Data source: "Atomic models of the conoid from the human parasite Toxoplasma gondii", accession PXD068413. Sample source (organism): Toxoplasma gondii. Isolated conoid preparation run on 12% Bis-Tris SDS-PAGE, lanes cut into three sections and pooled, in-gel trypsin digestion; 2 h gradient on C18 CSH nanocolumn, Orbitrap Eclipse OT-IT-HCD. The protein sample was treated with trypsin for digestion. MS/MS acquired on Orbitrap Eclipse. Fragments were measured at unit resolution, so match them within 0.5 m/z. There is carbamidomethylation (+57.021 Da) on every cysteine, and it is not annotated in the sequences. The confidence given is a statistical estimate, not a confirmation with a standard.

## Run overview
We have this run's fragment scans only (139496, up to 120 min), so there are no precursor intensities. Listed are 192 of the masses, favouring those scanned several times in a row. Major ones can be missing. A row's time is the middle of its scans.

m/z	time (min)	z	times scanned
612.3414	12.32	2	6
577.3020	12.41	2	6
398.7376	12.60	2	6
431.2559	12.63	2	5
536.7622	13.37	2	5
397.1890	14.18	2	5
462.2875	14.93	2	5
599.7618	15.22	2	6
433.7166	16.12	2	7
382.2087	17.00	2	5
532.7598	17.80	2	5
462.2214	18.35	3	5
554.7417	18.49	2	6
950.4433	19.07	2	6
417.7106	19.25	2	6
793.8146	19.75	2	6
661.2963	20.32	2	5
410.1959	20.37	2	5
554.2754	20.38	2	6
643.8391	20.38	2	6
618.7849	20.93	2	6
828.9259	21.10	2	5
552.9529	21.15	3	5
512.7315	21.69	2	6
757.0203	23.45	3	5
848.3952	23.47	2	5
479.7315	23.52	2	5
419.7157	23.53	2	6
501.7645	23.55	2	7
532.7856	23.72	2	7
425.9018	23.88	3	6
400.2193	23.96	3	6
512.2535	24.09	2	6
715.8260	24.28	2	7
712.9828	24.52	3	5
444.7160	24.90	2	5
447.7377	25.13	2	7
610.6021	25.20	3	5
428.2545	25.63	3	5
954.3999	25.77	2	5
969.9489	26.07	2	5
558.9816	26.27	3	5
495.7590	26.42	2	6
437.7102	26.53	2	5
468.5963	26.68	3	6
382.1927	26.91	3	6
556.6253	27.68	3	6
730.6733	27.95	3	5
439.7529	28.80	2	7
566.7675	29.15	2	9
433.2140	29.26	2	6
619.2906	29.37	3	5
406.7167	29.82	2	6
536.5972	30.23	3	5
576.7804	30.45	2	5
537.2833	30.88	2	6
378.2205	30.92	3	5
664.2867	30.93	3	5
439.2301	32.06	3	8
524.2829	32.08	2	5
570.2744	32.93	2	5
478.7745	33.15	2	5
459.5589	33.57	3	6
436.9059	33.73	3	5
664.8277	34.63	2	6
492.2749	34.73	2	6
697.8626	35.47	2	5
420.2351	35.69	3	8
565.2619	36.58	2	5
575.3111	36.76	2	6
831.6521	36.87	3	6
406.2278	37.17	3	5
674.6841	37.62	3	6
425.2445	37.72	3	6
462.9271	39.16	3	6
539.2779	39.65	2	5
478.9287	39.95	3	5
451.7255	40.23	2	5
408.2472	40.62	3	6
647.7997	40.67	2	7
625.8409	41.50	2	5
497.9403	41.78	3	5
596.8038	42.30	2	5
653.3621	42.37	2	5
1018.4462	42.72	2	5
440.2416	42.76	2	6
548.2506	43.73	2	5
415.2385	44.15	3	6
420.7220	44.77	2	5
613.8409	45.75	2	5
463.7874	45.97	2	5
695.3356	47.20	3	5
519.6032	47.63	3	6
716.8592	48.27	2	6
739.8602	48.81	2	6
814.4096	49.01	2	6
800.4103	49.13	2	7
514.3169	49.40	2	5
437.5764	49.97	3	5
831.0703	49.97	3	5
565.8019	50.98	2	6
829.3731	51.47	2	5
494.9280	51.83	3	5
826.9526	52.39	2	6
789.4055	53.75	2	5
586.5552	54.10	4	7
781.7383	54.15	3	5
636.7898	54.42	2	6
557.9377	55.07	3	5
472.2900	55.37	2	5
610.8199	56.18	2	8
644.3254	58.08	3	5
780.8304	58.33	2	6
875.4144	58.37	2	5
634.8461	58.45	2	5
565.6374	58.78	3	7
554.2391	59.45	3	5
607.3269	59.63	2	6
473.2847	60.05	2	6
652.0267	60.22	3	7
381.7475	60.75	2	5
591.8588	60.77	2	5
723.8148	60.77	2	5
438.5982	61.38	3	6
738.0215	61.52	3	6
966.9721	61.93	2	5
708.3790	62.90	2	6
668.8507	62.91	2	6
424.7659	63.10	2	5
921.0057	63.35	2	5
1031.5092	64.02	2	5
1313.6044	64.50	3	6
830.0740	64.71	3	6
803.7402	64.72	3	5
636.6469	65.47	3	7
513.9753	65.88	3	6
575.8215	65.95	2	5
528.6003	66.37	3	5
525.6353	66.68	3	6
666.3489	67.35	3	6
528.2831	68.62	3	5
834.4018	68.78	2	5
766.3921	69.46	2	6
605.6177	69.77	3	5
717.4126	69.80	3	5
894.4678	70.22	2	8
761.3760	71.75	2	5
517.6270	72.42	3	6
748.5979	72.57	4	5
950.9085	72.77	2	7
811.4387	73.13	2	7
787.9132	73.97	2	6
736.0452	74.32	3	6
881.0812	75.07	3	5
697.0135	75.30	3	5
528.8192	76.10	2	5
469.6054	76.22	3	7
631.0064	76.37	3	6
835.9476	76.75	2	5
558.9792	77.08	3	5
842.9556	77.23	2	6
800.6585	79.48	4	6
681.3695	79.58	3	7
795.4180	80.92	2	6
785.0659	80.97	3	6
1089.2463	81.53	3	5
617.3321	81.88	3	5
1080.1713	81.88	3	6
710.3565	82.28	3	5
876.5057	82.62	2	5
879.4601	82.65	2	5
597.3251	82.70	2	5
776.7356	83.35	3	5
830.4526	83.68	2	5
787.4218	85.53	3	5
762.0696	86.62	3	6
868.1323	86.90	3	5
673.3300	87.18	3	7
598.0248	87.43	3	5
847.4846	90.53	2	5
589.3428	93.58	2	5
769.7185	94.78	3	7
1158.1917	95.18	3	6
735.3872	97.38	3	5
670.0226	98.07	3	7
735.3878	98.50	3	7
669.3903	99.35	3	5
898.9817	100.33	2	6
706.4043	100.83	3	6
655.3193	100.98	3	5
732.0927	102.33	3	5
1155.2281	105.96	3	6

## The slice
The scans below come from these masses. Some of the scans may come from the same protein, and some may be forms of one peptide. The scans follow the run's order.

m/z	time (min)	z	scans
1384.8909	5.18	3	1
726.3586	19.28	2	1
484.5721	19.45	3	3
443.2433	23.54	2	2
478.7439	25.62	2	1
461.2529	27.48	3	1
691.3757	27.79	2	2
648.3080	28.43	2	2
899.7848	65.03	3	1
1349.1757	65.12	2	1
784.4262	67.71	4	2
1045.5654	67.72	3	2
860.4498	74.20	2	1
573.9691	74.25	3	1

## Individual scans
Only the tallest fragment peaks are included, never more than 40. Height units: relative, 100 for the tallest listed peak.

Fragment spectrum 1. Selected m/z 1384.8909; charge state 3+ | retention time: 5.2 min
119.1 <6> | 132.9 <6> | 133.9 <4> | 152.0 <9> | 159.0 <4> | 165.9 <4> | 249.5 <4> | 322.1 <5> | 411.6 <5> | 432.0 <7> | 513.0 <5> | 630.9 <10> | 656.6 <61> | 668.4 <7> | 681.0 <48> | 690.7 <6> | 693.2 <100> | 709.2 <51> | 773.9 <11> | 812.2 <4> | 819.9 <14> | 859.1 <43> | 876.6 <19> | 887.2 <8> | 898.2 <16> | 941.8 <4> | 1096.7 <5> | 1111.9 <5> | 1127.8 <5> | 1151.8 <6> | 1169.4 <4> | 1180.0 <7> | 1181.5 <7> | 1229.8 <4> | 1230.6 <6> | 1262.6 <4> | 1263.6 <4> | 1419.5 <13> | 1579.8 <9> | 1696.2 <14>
Marked peaks: -
Possible identities: none found

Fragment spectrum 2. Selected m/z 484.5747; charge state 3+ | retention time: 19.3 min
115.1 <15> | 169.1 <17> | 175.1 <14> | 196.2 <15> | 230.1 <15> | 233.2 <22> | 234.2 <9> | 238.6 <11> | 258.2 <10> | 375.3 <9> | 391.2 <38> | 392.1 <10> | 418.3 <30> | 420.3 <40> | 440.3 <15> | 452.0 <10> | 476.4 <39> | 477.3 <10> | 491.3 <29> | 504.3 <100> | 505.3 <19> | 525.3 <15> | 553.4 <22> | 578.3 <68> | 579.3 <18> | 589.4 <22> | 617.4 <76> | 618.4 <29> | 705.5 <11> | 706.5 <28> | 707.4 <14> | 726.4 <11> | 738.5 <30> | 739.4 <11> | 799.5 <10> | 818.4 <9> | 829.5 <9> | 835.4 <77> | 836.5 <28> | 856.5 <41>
Marked peaks:
y1	175.1
b3^2	196.2
b3	391.2
b3 isotope	392.1
y8^2	418.3
y4	420.3
y5	491.3
b4	504.3
b4 isotope	505.3
y6	578.3
y6 isotope	579.3
a5	589.4
b5	617.4
b5 isotope	618.4
y7	738.5
y7 isotope	739.4
y8-NH3	818.4
y8	835.4
y8 isotope	836.5
b7-H2O	856.5
Possible identities: {"RSM[Oxidation]LLPCSAGTSR": 0.99}

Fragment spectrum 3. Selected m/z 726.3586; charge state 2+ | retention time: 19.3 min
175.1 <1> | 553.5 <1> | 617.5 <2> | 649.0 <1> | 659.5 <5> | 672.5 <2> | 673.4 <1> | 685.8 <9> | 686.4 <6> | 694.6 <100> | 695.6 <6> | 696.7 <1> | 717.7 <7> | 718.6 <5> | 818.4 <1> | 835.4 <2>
Same neutral mass as scan 2, in a different charge state and at about the same time. Recurring here: that scan's b5, y1 and y8.
Marked peaks:
y1	175.1
b5	617.5
a6	686.4
y8	835.4
Possible identities: {"RSM[Oxidation]LLPCSAGTSR": 0.60}

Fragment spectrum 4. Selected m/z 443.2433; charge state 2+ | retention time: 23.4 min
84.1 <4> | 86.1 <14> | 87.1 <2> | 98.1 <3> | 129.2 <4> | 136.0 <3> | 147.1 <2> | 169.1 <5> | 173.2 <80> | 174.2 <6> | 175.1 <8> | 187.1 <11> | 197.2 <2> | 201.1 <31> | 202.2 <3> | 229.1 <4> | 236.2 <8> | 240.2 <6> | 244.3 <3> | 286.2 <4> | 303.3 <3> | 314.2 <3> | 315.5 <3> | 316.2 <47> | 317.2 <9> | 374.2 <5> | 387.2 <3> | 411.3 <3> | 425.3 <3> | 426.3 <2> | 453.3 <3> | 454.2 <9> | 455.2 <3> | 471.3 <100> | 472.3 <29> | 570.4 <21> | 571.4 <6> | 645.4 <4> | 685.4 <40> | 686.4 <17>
Marked peaks:
imm(L/I)	86.1
a2	173.2
y1	175.1
b2	201.1
y5^2	236.2
y3	303.3
b3	316.2
y4	374.2
a4	387.2
y5-H2O	453.3
y5-NH3	454.2
y5-NH3 isotope	455.2
y5	471.3
y5 isotope	472.3
y6	570.4
y6 isotope	571.4
y7	685.4
y7 isotope	686.4
Possible identities: {"SLDVPAAGR": 0.99}

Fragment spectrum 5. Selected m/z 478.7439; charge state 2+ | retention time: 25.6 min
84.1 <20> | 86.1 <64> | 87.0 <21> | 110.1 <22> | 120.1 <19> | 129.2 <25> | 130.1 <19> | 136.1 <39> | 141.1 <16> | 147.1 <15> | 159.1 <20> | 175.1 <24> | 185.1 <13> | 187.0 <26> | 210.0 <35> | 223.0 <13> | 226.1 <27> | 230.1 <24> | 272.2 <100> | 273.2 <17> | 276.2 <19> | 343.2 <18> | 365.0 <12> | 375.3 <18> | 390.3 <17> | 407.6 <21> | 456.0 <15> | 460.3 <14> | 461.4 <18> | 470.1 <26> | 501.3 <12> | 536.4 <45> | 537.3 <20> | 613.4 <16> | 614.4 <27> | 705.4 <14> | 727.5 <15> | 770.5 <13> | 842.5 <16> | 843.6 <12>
Marked peaks:
imm(L/I)	86.1
y1	175.1
b2	230.1
y2	272.2
b3	343.2
precursor-H2O^2	470.1
y4	501.3
y5	614.4
y6	727.5
y7	842.5
Possible identities: {"NDLLNDPR": 0.99}

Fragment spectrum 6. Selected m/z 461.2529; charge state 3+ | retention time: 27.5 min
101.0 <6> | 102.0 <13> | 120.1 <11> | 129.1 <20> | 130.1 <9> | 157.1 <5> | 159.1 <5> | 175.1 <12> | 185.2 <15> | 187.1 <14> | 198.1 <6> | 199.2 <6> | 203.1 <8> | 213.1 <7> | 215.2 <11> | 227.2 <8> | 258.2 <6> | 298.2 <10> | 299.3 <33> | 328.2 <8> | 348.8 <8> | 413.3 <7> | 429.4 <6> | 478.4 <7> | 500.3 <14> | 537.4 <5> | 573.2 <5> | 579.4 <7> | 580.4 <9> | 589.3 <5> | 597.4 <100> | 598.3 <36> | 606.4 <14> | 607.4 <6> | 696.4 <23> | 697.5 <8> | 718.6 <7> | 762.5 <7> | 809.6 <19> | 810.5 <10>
Marked peaks:
a2	101.0
b2	129.1
y1-H2O	157.1
y1	175.1
y5^2	299.3
y6^2	348.8
y3	413.3
y4	500.3
y5-H2O	579.4
y5-NH3	580.4
y5	597.4
y5 isotope	598.3
y6	696.4
y6 isotope	697.5
y7	809.6
y7 isotope	810.5
Possible identities: {"AGETTLLVPSHTR": 0.99}

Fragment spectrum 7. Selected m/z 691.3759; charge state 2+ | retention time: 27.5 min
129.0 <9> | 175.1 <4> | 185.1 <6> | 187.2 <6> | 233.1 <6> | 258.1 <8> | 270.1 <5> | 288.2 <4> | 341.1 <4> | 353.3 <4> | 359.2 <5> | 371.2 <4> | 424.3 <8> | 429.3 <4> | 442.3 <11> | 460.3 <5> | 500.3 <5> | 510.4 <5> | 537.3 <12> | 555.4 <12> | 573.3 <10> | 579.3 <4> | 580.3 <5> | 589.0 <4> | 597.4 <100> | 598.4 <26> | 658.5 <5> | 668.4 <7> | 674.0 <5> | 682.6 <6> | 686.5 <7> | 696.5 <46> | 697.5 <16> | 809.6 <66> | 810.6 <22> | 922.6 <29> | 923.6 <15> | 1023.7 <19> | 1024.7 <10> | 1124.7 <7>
Same neutral mass as scan 6, at another charge and at about the same time. Recurring here: scan 6's b2, y1, y4, y5, y6 and y7.
Marked peaks:
b2	129.0
y1	175.1
b3	258.1
b4-H2O	341.1
b4	359.2
b5-H2O	442.3
b5	460.3
y4	500.3
b6-H2O	555.4
b6	573.3
y5-H2O	579.3
y5-NH3	580.3
y5	597.4
y5 isotope	598.4
a7	658.5
b7-H2O	668.4
precursor-H2O^2	682.6
b7	686.5
y6	696.5
y6 isotope	697.5
y7	809.6
y7 isotope	810.6
y8	922.6
y8 isotope	923.6
y9	1023.7
y9 isotope	1024.7
y10	1124.7
Possible identities: {"AGETTLLVPSHTR": 0.99}

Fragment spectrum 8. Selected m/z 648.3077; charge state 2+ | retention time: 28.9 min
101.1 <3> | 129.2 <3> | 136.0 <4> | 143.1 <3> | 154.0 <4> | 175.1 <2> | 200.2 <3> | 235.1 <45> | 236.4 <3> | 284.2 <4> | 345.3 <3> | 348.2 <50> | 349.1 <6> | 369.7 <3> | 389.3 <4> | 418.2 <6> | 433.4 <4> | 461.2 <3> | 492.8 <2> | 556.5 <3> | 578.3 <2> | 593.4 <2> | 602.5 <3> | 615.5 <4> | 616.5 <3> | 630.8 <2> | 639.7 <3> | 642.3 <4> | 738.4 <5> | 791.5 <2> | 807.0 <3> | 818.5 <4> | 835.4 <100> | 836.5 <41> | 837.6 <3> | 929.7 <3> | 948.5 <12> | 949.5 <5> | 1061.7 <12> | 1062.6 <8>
Against scan 2, the neutral mass is about 156.10 Da lighter. The peaks in common include that scan's y1, y6, y7, y8 and y8^2. Moved by the same mass: that scan's b3 to 235.1 (b2 here), b4 to 348.2 (b3 here), b5 to 461.2 (b4 here).
Marked peaks:
y1	175.1
b2	235.1
y3-H2O	345.3
b3	348.2
y7^2	369.7
y8^2	418.2
a4	433.4
b4	461.2
y6	578.3
y7	738.4
y8-NH3	818.5
y8	835.4
y8 isotope	836.5
y9	948.5
y9 isotope	949.5
y10	1061.7
y10 isotope	1062.6
Possible identities: {"SM[Oxidation]LLPCSAGTSR": 0.99}

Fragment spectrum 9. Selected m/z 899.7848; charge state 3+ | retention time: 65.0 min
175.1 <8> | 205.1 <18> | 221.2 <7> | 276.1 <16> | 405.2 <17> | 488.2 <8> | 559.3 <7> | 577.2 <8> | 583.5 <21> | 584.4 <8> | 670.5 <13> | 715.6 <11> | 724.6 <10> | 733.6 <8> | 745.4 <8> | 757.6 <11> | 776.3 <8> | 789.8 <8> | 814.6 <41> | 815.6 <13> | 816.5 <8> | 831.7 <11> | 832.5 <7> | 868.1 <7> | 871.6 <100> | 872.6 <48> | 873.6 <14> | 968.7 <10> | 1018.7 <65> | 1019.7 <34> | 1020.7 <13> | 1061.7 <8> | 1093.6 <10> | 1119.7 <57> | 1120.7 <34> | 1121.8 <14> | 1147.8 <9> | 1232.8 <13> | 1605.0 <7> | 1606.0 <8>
Marked peaks:
y1	175.1
b2	205.1
b3	276.1
b4	405.2
b5-H2O	488.2
b6-H2O	559.3
b6	577.2
y5	583.5
y5 isotope	584.4
y6	670.5
b15-H2O^2	724.6
b15^2	733.6
b8-H2O	745.4
y7	757.6
b16^2	789.8
y8	814.6
y8 isotope	815.6
b17-H2O^2	831.7
y9	871.6
y9 isotope	872.6
y10	1018.7
y10 isotope	1019.7
b11	1093.6
y11	1119.7
y11 isotope	1120.7
y12	1232.8
y16	1605.0
y16 isotope	1606.0
Possible identities: {"M[Oxidation]GAETASVSKDPSSTLTFGGSSPVIVR": 0.99}

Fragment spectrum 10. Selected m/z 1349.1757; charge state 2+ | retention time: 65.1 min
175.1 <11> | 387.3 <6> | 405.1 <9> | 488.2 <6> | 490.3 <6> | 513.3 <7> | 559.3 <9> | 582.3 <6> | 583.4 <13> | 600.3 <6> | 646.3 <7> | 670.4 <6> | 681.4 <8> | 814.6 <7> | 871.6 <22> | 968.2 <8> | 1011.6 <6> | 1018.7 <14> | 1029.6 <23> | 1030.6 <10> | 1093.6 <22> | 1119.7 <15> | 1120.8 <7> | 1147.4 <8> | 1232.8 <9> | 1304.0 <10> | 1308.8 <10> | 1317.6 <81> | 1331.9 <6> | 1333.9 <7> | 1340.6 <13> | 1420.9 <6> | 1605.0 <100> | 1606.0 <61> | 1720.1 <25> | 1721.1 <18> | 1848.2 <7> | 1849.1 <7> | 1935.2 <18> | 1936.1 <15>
The same neutral mass as scan 9, at another charge and at about the same time. The peaks in common include that scan's y5, y6, y8, y9, y10, y11, y12 and y16.
Marked peaks:
y1	175.1
b4-H2O	387.3
b4	405.1
b5-H2O	488.2
b6-H2O	559.3
y5	583.4
b7-H2O	646.3
y6	670.4
y8	814.6
y9	871.6
y19^2	968.2
y10	1018.7
b11	1093.6
y11	1119.7
y11 isotope	1120.8
y23^2	1147.4
y12	1232.8
y13	1333.9
precursor-H2O^2	1340.6
y14	1420.9
y16	1605.0
y16 isotope	1606.0
y17	1720.1
y17 isotope	1721.1
y18	1848.2
y18 isotope	1849.1
y19	1935.2
y19 isotope	1936.1
Possible identities: {"M[Oxidation]GAETASVSKDPSSTLTFGGSSPVIVR": 0.99}

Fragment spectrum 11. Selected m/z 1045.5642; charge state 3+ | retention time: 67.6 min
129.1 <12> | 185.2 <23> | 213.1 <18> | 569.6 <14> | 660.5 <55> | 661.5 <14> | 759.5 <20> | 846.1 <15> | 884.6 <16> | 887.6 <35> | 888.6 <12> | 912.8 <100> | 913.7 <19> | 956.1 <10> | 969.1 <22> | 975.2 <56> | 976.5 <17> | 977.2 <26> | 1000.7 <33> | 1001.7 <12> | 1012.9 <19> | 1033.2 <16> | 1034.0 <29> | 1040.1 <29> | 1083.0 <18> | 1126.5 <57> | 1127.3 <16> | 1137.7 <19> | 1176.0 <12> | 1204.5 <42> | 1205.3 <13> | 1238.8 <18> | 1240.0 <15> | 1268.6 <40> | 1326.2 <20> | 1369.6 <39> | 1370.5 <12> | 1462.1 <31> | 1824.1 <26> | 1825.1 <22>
Marked peaks:
a2	185.2
b2	213.1
y10^2	569.6
y6	660.5
y6 isotope	661.5
y7	759.5
y25^3	846.1
b10	884.6
y8	887.6
y8 isotope	888.6
y17^2	912.8
y28^3	956.1
y29^3	975.2
y18^2	976.5
y9	1000.7
y9 isotope	1001.7
y30^3	1012.9
y19^2	1033.2
y20^2	1083.0
y21^2	1126.5
y10	1137.7
y22^2	1176.0
y23^2	1204.5
y11	1238.8
y25^2	1268.6
y26^2	1326.2
y27^2	1369.6
y29^2	1462.1
y17	1824.1
y17 isotope	1825.1
Possible identities: {"VLGQSDGAGVSVLKPSTQATTHLQVPSSLTR": 0.99}

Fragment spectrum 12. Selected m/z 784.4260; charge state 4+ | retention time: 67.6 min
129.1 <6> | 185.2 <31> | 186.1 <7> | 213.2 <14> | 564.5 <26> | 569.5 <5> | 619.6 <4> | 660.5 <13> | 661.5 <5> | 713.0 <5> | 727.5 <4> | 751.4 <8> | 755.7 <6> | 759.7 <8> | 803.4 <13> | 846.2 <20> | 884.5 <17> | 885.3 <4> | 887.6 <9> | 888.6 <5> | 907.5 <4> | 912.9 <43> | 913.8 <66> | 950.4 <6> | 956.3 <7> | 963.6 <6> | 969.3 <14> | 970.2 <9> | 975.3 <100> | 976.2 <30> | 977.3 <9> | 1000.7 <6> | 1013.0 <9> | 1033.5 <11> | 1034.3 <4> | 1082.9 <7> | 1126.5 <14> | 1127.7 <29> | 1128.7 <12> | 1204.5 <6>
The same neutral mass as scan 11, in a different charge state and at about the same time. Recurring here: scan 11's y19^2, y20^2, y21^2, y23^2, y25^3, y28^3, y29^3 and y30^3.
Marked peaks:
a2	185.2
b2	213.2
y10^2	569.5
y6	660.5
y6 isotope	661.5
y21^3	751.4
y23^3	803.4
y25^3	846.2
b10	884.5
y8	887.6
y8 isotope	888.6
y17^2	912.9
y28^3	956.3
y29^3	975.3
y9	1000.7
y30^3	1013.0
y19^2	1033.5
y20^2	1082.9
y21^2	1126.5
y23^2	1204.5
Possible identities: {"VLGQSDGAGVSVLKPSTQATTHLQVPSSLTR": 0.99}

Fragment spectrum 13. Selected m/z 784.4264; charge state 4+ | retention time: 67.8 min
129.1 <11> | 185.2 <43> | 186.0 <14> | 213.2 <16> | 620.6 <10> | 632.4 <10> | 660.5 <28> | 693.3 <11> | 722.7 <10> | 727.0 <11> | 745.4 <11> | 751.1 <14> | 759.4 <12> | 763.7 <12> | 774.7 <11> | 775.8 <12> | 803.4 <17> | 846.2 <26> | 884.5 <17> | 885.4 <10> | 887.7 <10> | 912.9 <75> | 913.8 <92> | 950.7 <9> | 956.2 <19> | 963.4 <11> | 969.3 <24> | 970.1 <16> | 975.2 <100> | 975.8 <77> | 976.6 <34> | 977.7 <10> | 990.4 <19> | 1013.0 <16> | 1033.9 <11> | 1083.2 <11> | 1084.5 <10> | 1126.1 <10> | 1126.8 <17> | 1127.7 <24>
Same precursor as scan 12 and at about the same time. Recurring here: that scan's y6, y8, y17^2, y21^2, y23^3, y25^3, y28^3 and y29^3.
Marked peaks:
a2	185.2
b2	213.2
y6	660.5
y7	759.4
y23^3	803.4
y25^3	846.2
b10	884.5
b10 isotope	885.4
y8	887.7
y17^2	912.9
y28^3	956.2
y29^3	975.2
y21^2	1126.1
Possible identities: {"VLGQSDGAGVSVLKPSTQATTHLQVPSSLTR": 0.90}

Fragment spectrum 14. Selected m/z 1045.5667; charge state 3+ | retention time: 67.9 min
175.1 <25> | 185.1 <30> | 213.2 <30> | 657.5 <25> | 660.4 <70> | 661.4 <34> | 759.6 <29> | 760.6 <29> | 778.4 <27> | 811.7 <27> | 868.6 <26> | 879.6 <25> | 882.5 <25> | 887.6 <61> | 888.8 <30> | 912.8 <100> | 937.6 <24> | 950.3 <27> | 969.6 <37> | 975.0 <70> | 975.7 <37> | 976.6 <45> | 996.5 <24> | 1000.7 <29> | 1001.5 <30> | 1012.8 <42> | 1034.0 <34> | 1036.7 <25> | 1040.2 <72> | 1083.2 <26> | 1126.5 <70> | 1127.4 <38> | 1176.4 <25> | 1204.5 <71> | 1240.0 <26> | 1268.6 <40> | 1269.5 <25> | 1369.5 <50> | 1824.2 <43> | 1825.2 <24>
Same neutral mass as scan 13, in a different charge state and at about the same time. Shared peaks include scan 13's b2, y6, y7, y8, y17^2, y21^2 and y29^3.
Marked peaks:
y1	175.1
a2	185.1
b2	213.2
b7	657.5
y6	660.4
y6 isotope	661.4
y7	759.6
y22-H2O^3	778.4
y15-H2O^2	811.7
y8	887.6
y17^2	912.8
y28-H2O^3 or y28-NH3^3	950.3
y29^3	975.0
y18^2	976.6
y9	1000.7
y30^3	1012.8
y21^2	1126.5
y23^2	1204.5
y24^2	1240.0
y25^2	1268.6
y27^2	1369.5
y17	1824.2
y17 isotope	1825.2
Possible identities: {"VLGQSDGAGVSVLKPSTQATTHLQVPSSLTR": 0.90}

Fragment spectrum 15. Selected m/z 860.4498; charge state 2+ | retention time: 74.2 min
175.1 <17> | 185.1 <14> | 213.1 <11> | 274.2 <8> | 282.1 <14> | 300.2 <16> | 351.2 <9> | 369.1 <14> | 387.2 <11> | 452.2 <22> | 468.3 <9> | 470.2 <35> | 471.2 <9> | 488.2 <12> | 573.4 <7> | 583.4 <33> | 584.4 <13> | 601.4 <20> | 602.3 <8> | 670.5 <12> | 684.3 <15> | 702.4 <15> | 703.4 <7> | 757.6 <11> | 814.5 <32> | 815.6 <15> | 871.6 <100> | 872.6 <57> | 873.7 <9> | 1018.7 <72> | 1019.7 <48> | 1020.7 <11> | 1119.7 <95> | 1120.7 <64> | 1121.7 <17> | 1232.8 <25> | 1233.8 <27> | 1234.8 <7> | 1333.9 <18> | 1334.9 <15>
Compared with scan 9, this peptide measures about 977.45 Da lighter. Recurring here: that scan's y1, y6, y7, y8, y9, y10, y11 and y12.
Marked peaks:
y1	175.1
a2	185.1
b2	213.1
y2	274.2
b3-H2O	282.1
b3	300.2
b4-H2O	369.1
b4	387.2
b5-H2O	470.2
b5-H2O isotope	471.2
b5	488.2
a6	573.4
y5 or b6-H2O	583.4
b6	601.4
b6 isotope	602.3
y6	670.5
b7-H2O	684.3
b7	702.4
b7 isotope	703.4
y7	757.6
y8	814.5
y8 isotope	815.6
y9	871.6
y9 isotope	872.6
y10	1018.7
y10 isotope	1019.7
y11	1119.7
y11 isotope	1120.7
y12	1232.8
y13	1333.9
y13 isotope	1334.9
Possible identities: {"DPSSTLTFGGSSPVIVR": 0.99}

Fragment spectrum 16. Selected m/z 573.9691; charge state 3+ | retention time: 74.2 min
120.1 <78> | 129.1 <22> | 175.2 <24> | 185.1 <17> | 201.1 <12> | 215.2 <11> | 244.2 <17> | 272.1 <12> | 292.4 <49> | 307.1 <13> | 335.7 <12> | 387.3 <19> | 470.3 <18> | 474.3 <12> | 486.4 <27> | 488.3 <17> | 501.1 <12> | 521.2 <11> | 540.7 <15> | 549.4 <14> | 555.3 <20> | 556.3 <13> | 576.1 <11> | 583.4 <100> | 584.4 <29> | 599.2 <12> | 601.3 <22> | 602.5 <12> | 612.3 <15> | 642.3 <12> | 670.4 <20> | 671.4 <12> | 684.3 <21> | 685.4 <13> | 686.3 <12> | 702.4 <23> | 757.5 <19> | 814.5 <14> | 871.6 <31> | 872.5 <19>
Same neutral mass as scan 15, at another charge and at about the same time. Shared peaks include that scan's b5, b6, b7, y1, y6, y7, y8 and y9.
Marked peaks:
imm(F)	120.1
y1	175.2
a2	185.1
a3	272.1
y5^2	292.4
y6^2	335.7
y3	387.3
b5-H2O	470.3
y4	486.4
b5	488.3
y5	583.4
y5 isotope	584.4
b6	601.3
y6	670.4
b7-H2O	684.3
b7	702.4
y7	757.5
y8	814.5
y9	871.6
y9 isotope	872.5
Possible identities: {"DPSSTLTFGGSSPVIVR": 0.99}

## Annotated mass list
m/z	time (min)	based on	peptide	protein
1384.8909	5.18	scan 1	no label	-
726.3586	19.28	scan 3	RSM[Oxidation]LLPCSAGTSR (uncertain)	Uncharacterized protein (S8EXS4), if the peptide is right
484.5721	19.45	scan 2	RSM[Oxidation]LLPCSAGTSR	Uncharacterized protein (S8EXS4)
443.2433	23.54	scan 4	SLDVPAAGR	Uncharacterized protein (S8EXS4)
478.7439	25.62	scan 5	NDLLNDPR	POLR2J
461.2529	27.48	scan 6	AGETTLLVPSHTR	Uncharacterized protein (S8EXS4)
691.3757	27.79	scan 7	AGETTLLVPSHTR	Uncharacterized protein (S8EXS4)
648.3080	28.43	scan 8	SM[Oxidation]LLPCSAGTSR	Uncharacterized protein (S8EXS4)
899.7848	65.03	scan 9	M[Oxidation]GAETASVSKDPSSTLTFGGSSPVIVR	Uncharacterized protein (S8EXS4)
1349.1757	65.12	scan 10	M[Oxidation]GAETASVSKDPSSTLTFGGSSPVIVR	Uncharacterized protein (S8EXS4)
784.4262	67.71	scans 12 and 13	VLGQSDGAGVSVLKPSTQATTHLQVPSSLTR	Uncharacterized protein (S8EXS4)
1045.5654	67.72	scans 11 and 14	VLGQSDGAGVSVLKPSTQATTHLQVPSSLTR	Uncharacterized protein (S8EXS4)
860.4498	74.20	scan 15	DPSSTLTFGGSSPVIVR	Uncharacterized protein (S8EXS4)
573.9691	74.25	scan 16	DPSSTLTFGGSSPVIVR	Uncharacterized protein (S8EXS4)

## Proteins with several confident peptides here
- Scans 2, 4, 6, 7, 8, 9, 10, 11, 12, 13, 14, 15 and 16: 7 peptides of Uncharacterized protein (TGME49_226990, S8EXS4). These scans cover residues 432-458, 515-523, 573-616 and 659-671 of its 676 residues. Scan 3 may belong here too.